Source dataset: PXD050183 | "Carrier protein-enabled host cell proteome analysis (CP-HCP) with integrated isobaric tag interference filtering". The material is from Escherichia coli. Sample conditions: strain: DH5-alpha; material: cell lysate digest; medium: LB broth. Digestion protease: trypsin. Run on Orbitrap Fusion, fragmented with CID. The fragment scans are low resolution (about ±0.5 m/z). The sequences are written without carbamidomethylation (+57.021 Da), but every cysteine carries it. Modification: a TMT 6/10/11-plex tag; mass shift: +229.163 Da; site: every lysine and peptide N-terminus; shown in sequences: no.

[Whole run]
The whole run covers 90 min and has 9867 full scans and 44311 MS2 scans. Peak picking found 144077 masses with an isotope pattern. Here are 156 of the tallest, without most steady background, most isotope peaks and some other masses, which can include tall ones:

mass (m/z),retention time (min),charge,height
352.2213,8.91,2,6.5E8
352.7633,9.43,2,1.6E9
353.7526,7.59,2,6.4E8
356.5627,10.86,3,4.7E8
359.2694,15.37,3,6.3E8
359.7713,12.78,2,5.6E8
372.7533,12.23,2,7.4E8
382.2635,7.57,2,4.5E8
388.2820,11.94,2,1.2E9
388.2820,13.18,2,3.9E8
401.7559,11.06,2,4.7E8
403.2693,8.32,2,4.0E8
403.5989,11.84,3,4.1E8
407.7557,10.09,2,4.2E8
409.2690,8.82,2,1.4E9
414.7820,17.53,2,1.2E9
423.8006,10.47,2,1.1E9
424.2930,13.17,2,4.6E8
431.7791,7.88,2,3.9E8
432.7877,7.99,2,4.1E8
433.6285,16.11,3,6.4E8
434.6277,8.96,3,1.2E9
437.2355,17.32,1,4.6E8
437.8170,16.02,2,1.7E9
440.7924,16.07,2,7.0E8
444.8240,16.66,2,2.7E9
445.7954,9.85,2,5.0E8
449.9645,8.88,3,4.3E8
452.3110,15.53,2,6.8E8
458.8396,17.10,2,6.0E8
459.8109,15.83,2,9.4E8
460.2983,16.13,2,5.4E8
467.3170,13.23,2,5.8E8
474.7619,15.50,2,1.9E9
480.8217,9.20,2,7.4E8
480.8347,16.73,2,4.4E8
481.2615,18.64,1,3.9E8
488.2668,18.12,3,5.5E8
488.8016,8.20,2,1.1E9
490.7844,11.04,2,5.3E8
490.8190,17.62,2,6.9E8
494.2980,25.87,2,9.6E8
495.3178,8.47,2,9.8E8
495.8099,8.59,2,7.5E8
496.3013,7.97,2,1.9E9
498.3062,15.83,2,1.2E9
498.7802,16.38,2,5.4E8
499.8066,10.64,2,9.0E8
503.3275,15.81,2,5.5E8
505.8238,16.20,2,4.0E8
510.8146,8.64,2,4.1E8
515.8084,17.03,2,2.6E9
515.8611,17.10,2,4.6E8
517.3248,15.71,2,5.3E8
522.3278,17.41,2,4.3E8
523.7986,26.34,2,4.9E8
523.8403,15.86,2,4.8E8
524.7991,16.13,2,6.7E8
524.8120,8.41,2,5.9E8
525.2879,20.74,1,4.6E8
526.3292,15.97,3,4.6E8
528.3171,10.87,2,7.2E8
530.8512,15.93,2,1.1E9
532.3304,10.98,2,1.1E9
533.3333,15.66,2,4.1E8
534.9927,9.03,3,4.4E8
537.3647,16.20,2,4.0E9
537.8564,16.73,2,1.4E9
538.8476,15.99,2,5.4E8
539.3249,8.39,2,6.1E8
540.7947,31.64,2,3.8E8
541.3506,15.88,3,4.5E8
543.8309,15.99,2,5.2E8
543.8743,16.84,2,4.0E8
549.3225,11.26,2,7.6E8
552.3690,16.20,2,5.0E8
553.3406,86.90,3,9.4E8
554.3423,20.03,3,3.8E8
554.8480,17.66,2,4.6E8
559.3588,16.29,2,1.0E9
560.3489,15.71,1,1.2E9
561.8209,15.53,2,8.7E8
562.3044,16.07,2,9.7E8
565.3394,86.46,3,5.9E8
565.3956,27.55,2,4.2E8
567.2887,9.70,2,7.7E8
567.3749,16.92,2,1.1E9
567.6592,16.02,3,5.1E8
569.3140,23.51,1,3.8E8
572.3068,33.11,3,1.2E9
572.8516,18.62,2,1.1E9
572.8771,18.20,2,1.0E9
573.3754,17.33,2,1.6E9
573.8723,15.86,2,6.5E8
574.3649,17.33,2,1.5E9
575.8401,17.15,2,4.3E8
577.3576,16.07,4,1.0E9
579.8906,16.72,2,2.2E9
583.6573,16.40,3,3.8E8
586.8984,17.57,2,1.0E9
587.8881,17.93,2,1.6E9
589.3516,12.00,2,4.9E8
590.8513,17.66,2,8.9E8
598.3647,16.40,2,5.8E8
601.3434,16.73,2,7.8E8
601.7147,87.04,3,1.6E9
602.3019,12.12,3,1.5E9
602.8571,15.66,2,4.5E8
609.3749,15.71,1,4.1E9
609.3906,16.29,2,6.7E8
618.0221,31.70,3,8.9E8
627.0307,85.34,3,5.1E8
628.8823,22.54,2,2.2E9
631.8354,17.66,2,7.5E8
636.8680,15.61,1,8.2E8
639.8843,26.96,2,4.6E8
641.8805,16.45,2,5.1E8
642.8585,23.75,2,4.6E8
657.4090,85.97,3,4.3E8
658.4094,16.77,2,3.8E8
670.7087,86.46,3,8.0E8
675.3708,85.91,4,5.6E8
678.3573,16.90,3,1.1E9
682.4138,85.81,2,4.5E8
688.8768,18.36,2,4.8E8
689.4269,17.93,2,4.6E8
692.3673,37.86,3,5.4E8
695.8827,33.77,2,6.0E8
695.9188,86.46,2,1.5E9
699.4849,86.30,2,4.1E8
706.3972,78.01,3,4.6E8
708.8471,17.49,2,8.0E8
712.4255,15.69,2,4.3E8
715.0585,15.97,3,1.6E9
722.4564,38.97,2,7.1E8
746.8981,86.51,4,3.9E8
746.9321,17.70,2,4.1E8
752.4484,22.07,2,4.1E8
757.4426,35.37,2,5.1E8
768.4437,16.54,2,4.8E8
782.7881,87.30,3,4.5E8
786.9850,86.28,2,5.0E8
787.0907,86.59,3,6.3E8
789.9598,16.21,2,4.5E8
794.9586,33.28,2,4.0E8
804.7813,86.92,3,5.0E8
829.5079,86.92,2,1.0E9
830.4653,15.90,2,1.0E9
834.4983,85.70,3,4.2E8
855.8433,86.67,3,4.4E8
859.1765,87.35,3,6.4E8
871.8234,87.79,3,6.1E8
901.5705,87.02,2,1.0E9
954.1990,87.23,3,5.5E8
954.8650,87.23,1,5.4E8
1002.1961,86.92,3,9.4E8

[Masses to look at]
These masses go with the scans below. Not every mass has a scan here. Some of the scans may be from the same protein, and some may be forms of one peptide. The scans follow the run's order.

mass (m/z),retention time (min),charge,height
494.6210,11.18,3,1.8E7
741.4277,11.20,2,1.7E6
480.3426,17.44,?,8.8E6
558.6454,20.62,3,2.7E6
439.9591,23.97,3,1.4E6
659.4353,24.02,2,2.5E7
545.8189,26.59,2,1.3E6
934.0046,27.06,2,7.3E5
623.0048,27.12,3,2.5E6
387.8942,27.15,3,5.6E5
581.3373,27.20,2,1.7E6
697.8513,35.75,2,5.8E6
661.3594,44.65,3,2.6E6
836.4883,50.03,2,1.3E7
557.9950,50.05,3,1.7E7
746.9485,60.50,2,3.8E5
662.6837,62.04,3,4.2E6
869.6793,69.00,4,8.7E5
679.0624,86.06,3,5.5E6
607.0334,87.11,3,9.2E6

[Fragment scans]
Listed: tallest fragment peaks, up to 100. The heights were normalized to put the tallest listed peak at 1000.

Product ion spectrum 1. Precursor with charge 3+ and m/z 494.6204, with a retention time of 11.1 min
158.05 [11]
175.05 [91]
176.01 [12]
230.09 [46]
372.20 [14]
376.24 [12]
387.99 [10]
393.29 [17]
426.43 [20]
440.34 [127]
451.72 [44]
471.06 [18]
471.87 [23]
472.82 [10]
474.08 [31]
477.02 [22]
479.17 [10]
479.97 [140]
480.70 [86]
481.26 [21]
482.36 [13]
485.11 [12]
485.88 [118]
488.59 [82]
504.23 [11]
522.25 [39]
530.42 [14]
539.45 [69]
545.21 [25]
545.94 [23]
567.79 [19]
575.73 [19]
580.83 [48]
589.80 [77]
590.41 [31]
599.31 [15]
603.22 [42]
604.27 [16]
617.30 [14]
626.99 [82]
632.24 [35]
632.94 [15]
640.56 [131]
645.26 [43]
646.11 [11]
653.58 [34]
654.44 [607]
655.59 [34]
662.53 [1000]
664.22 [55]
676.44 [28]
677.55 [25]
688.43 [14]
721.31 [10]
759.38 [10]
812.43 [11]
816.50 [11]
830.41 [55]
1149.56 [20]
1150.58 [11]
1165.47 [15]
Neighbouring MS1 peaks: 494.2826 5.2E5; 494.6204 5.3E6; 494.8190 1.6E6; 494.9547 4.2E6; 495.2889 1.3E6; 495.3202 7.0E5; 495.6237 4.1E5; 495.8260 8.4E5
Interpretation: YEKPTTER
Confidence in the match: very strong
From: Small ribosomal subunit protein bS21 (rpsU, P68681)
Fragment assignments: 175.05 [y1], 440.34 [b3++], 471.87 [y6-H2O++], 479.97 [b4-H2O++], 480.70 [y6++], 522.25 [b2], 539.45 [b5++], 545.21 [y7++], 580.83 [b6-H2O++], 589.80 [b6++], 603.22 [y5], 604.27 [y5 M+1], 645.26 [b7-H2O++], 654.44 [b7++]

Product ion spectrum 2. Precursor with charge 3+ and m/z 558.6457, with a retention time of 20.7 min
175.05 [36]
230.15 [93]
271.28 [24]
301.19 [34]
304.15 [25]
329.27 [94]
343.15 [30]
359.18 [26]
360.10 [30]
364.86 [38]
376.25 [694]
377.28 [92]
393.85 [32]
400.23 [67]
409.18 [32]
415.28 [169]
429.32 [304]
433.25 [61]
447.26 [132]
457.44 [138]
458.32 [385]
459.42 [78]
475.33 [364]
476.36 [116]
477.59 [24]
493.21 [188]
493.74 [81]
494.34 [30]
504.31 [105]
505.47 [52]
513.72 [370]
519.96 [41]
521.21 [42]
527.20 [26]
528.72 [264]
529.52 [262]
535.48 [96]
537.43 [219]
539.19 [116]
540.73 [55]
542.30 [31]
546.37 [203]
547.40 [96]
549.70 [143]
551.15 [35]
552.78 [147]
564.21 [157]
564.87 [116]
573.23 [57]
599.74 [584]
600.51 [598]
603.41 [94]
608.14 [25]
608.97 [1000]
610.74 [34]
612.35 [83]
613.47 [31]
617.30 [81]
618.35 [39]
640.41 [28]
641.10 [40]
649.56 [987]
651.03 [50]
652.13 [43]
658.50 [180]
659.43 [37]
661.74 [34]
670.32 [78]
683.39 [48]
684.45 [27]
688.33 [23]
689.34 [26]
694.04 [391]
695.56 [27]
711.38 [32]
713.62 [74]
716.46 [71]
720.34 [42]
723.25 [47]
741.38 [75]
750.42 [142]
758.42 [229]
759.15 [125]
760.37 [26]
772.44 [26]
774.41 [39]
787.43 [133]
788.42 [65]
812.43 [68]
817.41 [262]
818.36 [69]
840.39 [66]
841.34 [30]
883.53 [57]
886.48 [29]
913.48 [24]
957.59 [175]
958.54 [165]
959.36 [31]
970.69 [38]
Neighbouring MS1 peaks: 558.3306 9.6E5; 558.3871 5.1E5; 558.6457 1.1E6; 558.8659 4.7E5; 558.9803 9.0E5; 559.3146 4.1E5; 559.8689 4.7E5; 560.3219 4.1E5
Interpretation: VRENEPFDVALR
Confidence in the match: very strong
From: Small ribosomal subunit protein bS21 (rpsU, P68681)
Fragment assignments: 175.05 [y1], 329.27 [b1], 359.18 [y3], 429.32 [b5++], 457.44 [a2], 458.32 [y4], 459.42 [y4 M+1], 552.78 [precursor-H2O+++], 573.23 [y5], 599.74 [b8-H2O++], 608.97 [b8++], 649.56 [b9-H2O++], 658.50 [b9++], 694.04 [b10++], 720.34 [y6], 750.42 [b11++], 817.41 [y7], 818.36 [y7 M+1]

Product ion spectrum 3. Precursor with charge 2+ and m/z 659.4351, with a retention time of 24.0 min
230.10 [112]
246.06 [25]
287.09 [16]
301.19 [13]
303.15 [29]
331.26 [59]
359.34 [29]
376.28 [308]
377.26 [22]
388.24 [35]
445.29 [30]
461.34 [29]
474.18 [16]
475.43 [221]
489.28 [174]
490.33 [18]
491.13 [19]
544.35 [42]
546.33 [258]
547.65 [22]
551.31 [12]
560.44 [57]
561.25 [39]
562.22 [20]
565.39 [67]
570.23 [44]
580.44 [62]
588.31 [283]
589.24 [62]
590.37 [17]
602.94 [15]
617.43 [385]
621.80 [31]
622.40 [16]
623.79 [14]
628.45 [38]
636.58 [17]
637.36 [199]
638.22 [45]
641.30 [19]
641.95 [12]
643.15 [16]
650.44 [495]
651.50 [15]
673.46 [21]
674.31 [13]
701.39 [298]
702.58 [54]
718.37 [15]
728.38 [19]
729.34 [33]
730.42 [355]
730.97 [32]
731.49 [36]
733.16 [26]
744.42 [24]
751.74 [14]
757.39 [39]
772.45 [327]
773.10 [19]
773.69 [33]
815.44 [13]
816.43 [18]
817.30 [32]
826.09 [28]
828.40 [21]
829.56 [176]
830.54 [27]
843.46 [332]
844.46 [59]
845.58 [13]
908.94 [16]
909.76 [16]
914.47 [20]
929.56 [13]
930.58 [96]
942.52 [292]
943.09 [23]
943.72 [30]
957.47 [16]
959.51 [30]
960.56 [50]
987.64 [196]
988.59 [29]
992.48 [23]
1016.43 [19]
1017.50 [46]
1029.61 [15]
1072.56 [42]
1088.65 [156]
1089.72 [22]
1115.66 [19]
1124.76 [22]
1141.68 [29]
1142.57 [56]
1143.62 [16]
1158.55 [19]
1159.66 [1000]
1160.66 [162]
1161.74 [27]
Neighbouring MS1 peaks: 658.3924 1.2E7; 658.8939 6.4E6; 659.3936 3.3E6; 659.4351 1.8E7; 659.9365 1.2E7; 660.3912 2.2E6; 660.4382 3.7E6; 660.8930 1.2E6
Interpretation: TGTVLAAVK
Confidence in the match: very strong
From: tRNA-modifying protein YgfZ (ygfZ, P0ADE8)
Fragment assignments: 303.15 [a1], 331.26 [b1], 376.28 [y1], 377.26 [y1 M+1], 388.24 [b2], 461.34 [a3], 475.43 [y2], 489.28 [b3], 490.33 [b3 M+1], 546.33 [y3], 570.23 [b4-H2O], 588.31 [b4], 589.24 [b4 M+1], 617.43 [y4], 650.44 [precursor-H2O++], 673.46 [a5], 701.39 [b5], 702.58 [b5 M+1], 730.42 [y5], 744.42 [a6], 772.45 [b6], 829.56 [y6], 830.54 [y6 M+1], 843.46 [b7], 844.46 [b7 M+1], 930.58 [y7], 942.52 [b8], 987.64 [y8], 988.59 [y8 M+1]

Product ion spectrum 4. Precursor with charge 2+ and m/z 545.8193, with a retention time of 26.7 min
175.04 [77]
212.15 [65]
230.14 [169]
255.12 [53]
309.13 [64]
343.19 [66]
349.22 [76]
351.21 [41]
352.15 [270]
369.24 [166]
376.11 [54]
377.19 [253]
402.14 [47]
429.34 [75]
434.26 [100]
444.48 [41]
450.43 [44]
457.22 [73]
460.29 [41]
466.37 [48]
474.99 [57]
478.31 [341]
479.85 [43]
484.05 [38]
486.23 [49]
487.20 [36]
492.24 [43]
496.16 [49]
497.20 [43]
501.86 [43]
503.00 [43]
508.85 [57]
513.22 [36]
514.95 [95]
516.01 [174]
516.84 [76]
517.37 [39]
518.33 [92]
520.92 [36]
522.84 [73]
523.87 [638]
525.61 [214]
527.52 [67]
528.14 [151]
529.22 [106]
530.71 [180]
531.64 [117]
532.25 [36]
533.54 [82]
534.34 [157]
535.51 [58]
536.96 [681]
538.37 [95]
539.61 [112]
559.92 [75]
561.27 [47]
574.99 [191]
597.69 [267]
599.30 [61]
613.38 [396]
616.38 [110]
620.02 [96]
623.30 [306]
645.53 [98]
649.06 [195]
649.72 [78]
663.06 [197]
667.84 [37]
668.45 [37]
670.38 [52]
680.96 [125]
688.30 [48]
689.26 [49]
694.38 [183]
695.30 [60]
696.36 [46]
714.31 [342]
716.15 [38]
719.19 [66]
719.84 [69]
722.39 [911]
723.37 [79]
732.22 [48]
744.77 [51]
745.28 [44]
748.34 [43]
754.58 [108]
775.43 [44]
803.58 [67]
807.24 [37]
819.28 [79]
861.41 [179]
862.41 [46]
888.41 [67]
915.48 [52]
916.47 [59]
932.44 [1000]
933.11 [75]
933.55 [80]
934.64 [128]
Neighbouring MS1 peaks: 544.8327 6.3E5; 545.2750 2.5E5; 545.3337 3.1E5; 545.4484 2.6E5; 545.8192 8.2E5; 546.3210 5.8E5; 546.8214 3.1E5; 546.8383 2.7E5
Interpretation: FTPFPPR
Confidence in the match: very strong
From: tRNA-modifying protein YgfZ (ygfZ, P0ADE8)
Fragment assignments: 175.04 [y1], 255.12 [y2-NH3], 349.22 [a1], 351.21 [y3-H2O], 352.15 [y3-NH3], 369.24 [y3], 377.19 [b1], 460.29 [b2-H2O], 478.31 [b2], 536.96 [precursor-H2O++], 613.38 [y5], 694.38 [a4], 714.31 [y6], 722.39 [b4], 723.37 [b4 M+1], 916.47 [b6]

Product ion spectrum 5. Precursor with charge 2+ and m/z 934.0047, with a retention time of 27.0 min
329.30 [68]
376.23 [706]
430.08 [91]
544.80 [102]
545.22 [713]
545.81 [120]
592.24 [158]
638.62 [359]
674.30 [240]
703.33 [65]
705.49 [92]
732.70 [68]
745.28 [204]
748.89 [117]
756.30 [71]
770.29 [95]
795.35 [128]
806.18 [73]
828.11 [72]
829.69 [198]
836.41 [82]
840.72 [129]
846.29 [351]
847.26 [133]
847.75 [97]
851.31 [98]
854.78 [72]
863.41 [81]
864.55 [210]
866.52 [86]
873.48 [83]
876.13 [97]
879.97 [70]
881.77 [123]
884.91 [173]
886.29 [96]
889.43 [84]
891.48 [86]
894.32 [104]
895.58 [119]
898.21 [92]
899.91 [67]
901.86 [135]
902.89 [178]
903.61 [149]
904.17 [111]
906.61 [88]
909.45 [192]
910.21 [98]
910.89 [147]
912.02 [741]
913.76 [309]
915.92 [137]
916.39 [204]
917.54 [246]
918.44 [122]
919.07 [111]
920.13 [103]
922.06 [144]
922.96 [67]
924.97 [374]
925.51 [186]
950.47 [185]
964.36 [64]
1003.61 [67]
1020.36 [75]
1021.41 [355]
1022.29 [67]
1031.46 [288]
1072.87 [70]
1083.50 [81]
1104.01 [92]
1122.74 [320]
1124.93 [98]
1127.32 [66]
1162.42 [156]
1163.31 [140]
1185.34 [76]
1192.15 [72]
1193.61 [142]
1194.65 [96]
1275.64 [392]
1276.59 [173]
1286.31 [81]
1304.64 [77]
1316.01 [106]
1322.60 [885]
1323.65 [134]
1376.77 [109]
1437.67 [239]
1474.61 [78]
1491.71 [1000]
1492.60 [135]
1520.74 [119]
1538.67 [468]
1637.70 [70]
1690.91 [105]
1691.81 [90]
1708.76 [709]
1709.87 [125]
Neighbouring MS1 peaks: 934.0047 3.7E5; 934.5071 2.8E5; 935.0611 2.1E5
Interpretation: VTDEATANMLTDK
Confidence in the match: very strong
From: tRNA-modifying protein YgfZ (ygfZ, P0ADE8)
Fragment assignments: 329.30 [b1], 376.23 [y1], 545.22 [b3], 592.24 [y3], 674.30 [b4], 705.49 [y4], 745.28 [b5], 836.41 [y5], 846.29 [b6], 847.26 [b6 M+1], 889.43 [a7], 917.54 [b7], 918.44 [b7 M+1], 924.97 [precursor-H2O++], 950.47 [y6], 1021.41 [y7], 1022.29 [y7 M+1], 1031.46 [b8], 1122.74 [y8], 1162.42 [b9], 1163.31 [b9 M+1], 1193.61 [y9], 1194.65 [y9 M+1], 1275.64 [b10], 1276.59 [b10 M+1], 1304.64 [y10-H2O], 1322.60 [y10], 1323.65 [y10 M+1], 1376.77 [b11], 1437.67 [y11], 1474.61 [b12-NH3], 1491.71 [b12], 1492.60 [b12 M+1], 1520.74 [y12-H2O], 1538.67 [y12]

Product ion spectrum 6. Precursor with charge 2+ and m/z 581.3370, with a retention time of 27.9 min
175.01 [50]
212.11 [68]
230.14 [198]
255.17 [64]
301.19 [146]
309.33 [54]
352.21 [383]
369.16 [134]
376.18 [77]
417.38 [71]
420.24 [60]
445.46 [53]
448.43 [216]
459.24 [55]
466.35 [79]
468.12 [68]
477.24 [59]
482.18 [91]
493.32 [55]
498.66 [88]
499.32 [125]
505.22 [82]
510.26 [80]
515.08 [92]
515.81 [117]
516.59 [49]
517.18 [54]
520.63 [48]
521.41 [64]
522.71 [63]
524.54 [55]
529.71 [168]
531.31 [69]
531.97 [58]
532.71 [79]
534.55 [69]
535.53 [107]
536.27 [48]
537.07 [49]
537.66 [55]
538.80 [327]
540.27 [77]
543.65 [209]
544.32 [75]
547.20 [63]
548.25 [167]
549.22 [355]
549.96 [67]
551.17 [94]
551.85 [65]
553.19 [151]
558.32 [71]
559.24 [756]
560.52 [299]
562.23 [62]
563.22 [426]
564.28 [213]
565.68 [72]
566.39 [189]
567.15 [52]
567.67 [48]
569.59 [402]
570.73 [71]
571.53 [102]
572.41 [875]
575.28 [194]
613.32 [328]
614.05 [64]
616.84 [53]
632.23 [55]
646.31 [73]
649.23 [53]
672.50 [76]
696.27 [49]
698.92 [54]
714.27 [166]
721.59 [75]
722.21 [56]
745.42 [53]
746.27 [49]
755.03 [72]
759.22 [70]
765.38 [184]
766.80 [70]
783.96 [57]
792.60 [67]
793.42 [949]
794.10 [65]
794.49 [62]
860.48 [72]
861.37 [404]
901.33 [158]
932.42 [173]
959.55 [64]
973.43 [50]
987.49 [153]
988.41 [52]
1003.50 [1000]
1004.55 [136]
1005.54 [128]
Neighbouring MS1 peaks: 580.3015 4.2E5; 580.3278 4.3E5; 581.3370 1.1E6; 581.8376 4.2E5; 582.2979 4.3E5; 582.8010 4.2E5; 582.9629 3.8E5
Against scan 4, the neutral mass is about 71.04 Da heavier. Recurring here: that scan's y1, y3, y5 and y6. Shifted by that mass: that scan's b2 to 549.22 (b3 here), b4 to 793.42 (b5 here), b6 to 987.49 (b7 here).
Interpretation: AFTPFPPR
Confidence in the match: very strong
From: tRNA-modifying protein YgfZ (ygfZ, P0ADE8)
Fragment assignments: 175.01 [y1], 301.19 [b1], 369.16 [y3], 420.24 [a2], 531.31 [b3-H2O], 549.22 [b3], 572.41 [precursor-H2O++], 613.32 [y5], 646.31 [b4], 714.27 [y6], 765.38 [a5], 793.42 [b5], 861.37 [y7], 959.55 [a7], 987.49 [b7], 988.41 [b7 M+1]

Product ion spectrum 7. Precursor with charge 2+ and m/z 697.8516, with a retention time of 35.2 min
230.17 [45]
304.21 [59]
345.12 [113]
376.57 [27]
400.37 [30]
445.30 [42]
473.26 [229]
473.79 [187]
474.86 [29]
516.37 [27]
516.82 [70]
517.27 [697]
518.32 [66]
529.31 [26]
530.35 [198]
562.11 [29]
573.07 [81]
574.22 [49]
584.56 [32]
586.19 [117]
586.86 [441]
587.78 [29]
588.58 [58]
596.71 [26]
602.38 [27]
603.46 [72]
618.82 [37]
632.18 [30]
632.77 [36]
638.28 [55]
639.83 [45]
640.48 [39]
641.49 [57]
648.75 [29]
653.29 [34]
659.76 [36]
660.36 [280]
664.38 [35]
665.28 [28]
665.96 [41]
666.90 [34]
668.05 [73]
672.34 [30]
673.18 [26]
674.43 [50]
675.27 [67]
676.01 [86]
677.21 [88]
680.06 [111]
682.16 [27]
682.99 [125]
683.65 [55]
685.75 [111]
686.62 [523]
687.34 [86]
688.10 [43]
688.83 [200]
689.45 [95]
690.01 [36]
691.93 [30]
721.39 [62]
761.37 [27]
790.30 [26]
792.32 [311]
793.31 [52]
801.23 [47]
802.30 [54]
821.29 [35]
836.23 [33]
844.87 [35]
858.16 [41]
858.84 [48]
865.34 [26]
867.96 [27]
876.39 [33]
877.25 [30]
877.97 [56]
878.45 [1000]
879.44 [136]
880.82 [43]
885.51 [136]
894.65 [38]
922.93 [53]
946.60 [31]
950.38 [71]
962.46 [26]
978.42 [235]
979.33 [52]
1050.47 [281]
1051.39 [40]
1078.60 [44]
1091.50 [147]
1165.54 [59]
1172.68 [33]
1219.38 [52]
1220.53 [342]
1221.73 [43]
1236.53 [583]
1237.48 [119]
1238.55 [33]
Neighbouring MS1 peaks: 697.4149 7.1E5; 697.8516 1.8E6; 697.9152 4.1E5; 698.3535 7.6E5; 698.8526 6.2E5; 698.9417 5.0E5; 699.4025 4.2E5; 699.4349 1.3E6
Interpretation: DGDGFAWIER
Confidence in the match: very strong
From: tRNA-modifying protein YgfZ (ygfZ, P0ADE8)
Fragment assignments: 304.21 [y2], 345.12 [b1], 517.27 [b3], 518.32 [b3 M+1], 586.19 [y4-NH3], 674.43 [y5], 688.83 [precursor-H2O++], 721.39 [b5], 792.32 [b6], 793.31 [b6 M+1], 878.45 [y7], 879.44 [y7 M+1], 950.38 [a7], 978.42 [b7], 979.33 [b7 M+1], 1050.47 [y9], 1051.39 [y9 M+1], 1091.50 [b8], 1220.53 [b9]

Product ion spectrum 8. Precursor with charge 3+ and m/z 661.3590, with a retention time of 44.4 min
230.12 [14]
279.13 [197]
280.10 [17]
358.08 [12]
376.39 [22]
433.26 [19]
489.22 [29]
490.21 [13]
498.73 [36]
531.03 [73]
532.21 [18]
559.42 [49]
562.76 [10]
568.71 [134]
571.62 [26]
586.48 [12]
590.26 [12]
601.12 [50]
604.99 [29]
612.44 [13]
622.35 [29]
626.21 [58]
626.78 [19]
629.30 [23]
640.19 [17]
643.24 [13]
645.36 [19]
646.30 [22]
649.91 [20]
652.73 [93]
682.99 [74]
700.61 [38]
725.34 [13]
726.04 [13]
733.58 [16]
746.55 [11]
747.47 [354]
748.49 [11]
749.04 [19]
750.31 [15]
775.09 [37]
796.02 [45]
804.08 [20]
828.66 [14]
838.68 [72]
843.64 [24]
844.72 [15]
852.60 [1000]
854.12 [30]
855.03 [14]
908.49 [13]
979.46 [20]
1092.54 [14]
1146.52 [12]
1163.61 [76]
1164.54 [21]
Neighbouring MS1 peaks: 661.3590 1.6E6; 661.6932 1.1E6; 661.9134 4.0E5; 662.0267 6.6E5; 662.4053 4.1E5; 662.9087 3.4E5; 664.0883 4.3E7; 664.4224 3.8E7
Interpretation: VRDDANTLHIEPLPY
Confidence in the match: very strong
From: tRNA-modifying protein YgfZ (ygfZ, P0ADE8)
Fragment assignments: 279.13 [y2], 489.22 [y4], 490.21 [y4 M+1], 568.71 [b13+++], 747.47 [b11++], 796.02 [b12++], 843.64 [b13-H2O++], 852.60 [b13++]

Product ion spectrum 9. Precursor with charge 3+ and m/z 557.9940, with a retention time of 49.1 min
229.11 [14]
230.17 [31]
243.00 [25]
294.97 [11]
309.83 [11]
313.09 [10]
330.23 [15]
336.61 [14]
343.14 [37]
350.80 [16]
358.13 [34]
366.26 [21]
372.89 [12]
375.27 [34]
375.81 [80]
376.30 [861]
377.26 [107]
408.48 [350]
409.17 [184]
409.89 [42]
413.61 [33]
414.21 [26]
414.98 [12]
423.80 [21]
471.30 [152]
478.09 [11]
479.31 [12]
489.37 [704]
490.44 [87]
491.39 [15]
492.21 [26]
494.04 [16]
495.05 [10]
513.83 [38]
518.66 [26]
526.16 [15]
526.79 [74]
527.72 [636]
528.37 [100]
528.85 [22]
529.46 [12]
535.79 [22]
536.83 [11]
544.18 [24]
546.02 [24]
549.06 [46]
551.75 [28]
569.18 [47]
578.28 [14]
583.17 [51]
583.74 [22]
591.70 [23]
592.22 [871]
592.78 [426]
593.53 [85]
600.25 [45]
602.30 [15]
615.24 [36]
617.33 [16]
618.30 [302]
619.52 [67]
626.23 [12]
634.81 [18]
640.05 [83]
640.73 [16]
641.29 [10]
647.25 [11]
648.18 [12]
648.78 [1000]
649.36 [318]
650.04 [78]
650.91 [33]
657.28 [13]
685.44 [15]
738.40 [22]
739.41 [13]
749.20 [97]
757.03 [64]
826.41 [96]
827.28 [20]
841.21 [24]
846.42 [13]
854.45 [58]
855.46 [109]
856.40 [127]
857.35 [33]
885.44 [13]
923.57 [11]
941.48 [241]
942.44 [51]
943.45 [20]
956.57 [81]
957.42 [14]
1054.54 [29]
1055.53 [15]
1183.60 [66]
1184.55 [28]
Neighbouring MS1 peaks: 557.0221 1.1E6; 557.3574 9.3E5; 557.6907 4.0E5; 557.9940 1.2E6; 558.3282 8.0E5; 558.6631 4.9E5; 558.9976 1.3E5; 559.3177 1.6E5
Interpretation: LPEAGEDLELK
Confidence in the match: very strong
From: tRNA-modifying protein YgfZ (ygfZ, P0ADE8)
Fragment assignments: 343.14 [b1], 366.26 [y4++], 376.30 [y1], 377.26 [y1 M+1], 423.80 [y5++], 471.30 [b7++ or y2-H2O], 489.37 [y2], 490.44 [y2 M+1], 527.72 [b8++], 569.18 [b3], 592.22 [b9++], 618.30 [y3], 640.05 [b10-H2O++ or b4], 648.78 [b10++], 826.41 [b6], 827.28 [b6 M+1], 941.48 [b7], 942.44 [b7 M+1], 1054.54 [b8], 1055.53 [b8 M+1], 1183.60 [b9], 1184.55 [b9 M+1]

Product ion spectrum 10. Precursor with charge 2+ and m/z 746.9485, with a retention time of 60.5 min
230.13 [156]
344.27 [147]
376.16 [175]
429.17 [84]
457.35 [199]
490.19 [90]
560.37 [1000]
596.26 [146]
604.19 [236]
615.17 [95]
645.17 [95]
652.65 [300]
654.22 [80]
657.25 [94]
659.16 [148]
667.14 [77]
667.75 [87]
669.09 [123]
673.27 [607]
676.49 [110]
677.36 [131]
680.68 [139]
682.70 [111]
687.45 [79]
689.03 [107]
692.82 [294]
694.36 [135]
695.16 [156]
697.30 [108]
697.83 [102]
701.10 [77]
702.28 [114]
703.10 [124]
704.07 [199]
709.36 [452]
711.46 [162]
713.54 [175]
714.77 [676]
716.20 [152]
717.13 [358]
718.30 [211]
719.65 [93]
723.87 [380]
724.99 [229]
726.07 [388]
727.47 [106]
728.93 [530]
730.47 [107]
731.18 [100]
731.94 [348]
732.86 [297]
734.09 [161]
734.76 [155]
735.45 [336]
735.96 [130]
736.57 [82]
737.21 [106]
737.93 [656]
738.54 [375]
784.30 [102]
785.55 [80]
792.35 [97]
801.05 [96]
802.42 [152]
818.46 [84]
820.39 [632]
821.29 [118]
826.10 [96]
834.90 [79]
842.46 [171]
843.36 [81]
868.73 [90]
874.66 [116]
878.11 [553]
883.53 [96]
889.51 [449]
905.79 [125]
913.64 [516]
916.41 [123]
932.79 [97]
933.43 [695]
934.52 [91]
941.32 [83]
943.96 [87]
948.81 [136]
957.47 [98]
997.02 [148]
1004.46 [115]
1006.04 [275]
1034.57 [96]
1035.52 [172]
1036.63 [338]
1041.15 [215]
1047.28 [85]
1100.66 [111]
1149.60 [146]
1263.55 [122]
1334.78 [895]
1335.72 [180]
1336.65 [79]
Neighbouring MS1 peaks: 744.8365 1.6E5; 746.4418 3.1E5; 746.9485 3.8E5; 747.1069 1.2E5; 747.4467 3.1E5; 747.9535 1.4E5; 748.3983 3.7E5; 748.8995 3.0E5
Interpretation: NIFSELPSK
Confidence in the match: weak
Competing matches: NLFSELPSK, weak
The sequence fits with Ile and with Leu.
From: tRNA-modifying protein YgfZ (ygfZ, P0ADE8)
Fragment assignments under the best match: 344.27 [b1], 376.16 [y1], 429.17 [a2], 457.35 [b2], 560.37 [y3], 604.19 [b3], 673.27 [y4], 737.93 [precursor-H2O++], 802.42 [y5 or b5-H2O], 820.39 [b5], 821.29 [b5 M+1], 889.51 [y6], 916.41 [b6-NH3], 933.43 [b6], 934.52 [b6 M+1], 1036.63 [y7], 1149.60 [y8]

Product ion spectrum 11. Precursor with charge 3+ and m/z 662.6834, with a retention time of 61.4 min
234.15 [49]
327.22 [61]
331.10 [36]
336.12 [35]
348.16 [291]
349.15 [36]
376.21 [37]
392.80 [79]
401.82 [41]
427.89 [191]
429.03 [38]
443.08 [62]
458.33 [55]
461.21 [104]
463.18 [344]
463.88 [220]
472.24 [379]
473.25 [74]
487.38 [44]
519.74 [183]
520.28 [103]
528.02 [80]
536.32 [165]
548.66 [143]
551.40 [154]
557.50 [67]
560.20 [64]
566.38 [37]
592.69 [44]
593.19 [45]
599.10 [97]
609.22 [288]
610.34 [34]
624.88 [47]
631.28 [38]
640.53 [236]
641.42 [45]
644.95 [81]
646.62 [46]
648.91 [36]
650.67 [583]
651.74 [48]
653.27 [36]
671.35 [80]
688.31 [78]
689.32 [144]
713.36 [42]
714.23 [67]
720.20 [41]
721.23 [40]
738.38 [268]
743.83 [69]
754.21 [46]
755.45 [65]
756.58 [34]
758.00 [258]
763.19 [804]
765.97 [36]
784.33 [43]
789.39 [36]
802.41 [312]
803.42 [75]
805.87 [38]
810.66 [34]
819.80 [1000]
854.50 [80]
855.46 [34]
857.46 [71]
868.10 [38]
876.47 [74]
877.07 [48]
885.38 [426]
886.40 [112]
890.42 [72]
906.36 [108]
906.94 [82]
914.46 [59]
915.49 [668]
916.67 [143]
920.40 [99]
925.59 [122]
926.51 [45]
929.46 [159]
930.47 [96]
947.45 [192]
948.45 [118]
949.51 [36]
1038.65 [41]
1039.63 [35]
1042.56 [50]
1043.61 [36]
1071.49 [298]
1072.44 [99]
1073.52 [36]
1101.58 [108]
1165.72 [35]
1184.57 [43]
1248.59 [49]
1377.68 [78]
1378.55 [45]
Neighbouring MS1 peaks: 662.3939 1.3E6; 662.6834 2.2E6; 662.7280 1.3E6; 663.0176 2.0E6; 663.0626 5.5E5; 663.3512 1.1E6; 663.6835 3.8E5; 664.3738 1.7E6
Interpretation: EGATTLLWFEHPAER
Confidence in the match: very strong
From: tRNA-modifying protein YgfZ (ygfZ, P0ADE8)
Fragment assignments: 458.33 [b7++], 472.24 [y4], 473.25 [y4 M+1], 487.38 [b3], 536.32 [y8++], 551.40 [b8++], 609.22 [y5], 610.34 [y5 M+1], 624.88 [b9++], 640.53 [y10-H2O++], 671.35 [b5-H2O], 689.32 [b5], 738.38 [y6], 758.00 [b11++], 802.41 [b6], 803.42 [b6 M+1], 885.38 [y7], 886.40 [y7 M+1], 906.36 [b14++], 915.49 [b7], 916.67 [b7 M+1], 1071.49 [y8], 1072.44 [y8 M+1], 1101.58 [b8], 1184.57 [y9], 1248.59 [b9], 1377.68 [b10], 1378.55 [b10 M+1]

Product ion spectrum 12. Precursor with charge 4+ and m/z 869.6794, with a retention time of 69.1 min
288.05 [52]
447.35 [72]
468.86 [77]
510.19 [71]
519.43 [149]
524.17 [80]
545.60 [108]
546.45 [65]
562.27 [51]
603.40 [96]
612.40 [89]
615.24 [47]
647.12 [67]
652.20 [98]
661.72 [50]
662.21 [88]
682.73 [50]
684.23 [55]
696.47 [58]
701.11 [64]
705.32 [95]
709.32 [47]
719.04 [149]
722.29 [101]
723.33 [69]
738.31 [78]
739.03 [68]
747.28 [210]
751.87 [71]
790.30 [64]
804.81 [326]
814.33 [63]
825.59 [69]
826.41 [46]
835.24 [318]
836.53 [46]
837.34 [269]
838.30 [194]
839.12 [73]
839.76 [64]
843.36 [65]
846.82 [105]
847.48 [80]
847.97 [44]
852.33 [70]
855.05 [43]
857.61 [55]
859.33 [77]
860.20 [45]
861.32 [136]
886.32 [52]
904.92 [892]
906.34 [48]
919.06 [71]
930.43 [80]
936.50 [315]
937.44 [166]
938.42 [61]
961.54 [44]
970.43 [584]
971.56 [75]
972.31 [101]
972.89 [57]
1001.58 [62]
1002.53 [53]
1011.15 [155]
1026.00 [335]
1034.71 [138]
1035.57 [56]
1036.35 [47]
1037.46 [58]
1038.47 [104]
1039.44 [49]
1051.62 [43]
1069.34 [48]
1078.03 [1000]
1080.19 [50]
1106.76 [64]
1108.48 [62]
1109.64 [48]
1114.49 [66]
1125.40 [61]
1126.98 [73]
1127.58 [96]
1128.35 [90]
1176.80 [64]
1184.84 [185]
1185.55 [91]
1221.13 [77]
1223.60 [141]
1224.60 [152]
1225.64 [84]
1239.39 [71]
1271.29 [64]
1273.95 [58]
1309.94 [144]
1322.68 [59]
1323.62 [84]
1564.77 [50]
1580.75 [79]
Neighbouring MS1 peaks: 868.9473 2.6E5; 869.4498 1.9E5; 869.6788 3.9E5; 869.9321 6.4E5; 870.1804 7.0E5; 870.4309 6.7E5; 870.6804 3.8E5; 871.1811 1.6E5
Interpretation: YMQGQVTADVSQMAEDQHLLAAHCDAK
Confidence in the match: very strong
From: tRNA-modifying protein YgfZ (ygfZ, P0ADE8)
Fragment assignments: 447.35 [y2], 519.43 [b7++], 524.17 [b2], 562.27 [y3], 612.40 [b9++], 652.20 [b3], 705.32 [y4-NH3 or b11++], 709.32 [b4], 719.04 [y17+++], 722.29 [y4], 804.81 [y12++], 835.24 [b13++], 837.34 [b5], 847.48 [y21+++], 859.33 [y5], 860.20 [y5 M+1], 861.32 [b14-H2O++], 904.92 [y14++], 930.43 [y6], 936.50 [b6], 937.44 [b6 M+1], 970.43 [y15++], 972.31 [b24+++], 1001.58 [y7], 1037.46 [b7], 1108.48 [b8], 1109.64 [b8 M+1], 1114.49 [y8], 1126.98 [y18++], 1184.84 [y19++], 1223.60 [b9], 1322.68 [b10]

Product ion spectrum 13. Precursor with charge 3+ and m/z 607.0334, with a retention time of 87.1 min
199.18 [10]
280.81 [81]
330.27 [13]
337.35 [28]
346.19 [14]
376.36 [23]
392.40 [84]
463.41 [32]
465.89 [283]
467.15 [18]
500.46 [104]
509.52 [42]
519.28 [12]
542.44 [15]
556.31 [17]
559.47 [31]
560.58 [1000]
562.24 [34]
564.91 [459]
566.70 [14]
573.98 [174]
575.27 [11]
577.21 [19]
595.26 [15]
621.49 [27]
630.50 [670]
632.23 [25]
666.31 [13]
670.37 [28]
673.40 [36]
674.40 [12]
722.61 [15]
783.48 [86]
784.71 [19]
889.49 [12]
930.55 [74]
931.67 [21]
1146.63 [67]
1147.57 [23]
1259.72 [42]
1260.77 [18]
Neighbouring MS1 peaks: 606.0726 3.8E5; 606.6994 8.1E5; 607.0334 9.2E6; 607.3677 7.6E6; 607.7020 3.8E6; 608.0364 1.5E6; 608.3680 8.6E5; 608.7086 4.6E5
Interpretation: AALANLFSELPSK
Confidence in the match: moderate
Competing matches: AALANIFSELPSK, very weak
The sequence fits with Ile and with Leu.
From: tRNA-modifying protein YgfZ (ygfZ, P0ADE8)
Fragment assignments under the best match: 280.81 [y3++], 337.35 [y4++], 376.36 [y1], 392.40 [b6++], 463.41 [y2], 465.89 [b7++], 500.46 [b8-H2O++], 509.52 [b8++], 556.31 [b4], 560.58 [y3], 564.91 [b9-H2O++], 573.98 [b9++], 621.49 [b10-H2O++], 630.50 [b10++], 632.23 [y9++], 670.37 [b5], 673.40 [y4], 674.40 [y4 M+1], 783.48 [b6], 889.49 [y6], 930.55 [b7], 931.67 [b7 M+1], 1146.63 [b9], 1147.57 [b9 M+1], 1259.72 [b10], 1260.77 [b10 M+1]

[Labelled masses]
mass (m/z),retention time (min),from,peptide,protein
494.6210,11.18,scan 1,YEKPTTER,rpsU
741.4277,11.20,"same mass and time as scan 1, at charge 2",YEKPTTER,rpsU
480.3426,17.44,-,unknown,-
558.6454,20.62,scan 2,VRENEPFDVALR,rpsU
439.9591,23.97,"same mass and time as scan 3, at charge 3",TGTVLAAVK,ygfZ
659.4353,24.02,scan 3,TGTVLAAVK,ygfZ
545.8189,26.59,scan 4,FTPFPPR,ygfZ
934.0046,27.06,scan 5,VTDEATANMLTDK,ygfZ
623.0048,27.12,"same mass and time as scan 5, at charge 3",VTDEATANMLTDK,ygfZ
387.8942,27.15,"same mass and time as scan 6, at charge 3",AFTPFPPR,ygfZ
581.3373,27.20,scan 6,AFTPFPPR,ygfZ
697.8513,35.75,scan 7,DGDGFAWIER,ygfZ
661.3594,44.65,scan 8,VRDDANTLHIEPLPY,ygfZ
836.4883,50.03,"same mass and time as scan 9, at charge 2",LPEAGEDLELK,ygfZ
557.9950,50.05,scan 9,LPEAGEDLELK,ygfZ
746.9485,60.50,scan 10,NIFSELPSK (I or L uncertain),ygfZ
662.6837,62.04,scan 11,EGATTLLWFEHPAER,ygfZ
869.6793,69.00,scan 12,YMQGQVTADVSQMAEDQHLLAAHCDAK,ygfZ
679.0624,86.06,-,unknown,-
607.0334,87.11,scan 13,AALANLFSELPSK (I or L uncertain),ygfZ

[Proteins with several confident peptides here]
- Scans 1 and 2: 2 peptides of Small ribosomal subunit protein bS21 (rpsU, P68681). These scans cover residues 6-17 and 38-45 of its 71 residues.
- Scans 3, 4, 5, 6, 7, 8, 9, 10, 11, 12 and 13: 11 peptides of tRNA-modifying protein YgfZ (ygfZ, P0ADE8). These scans cover residues 2-9, 40-66, 78-87, 127-139, 146-160, 164-176, 258-268, 276-284 and 308-322 of its 326 residues.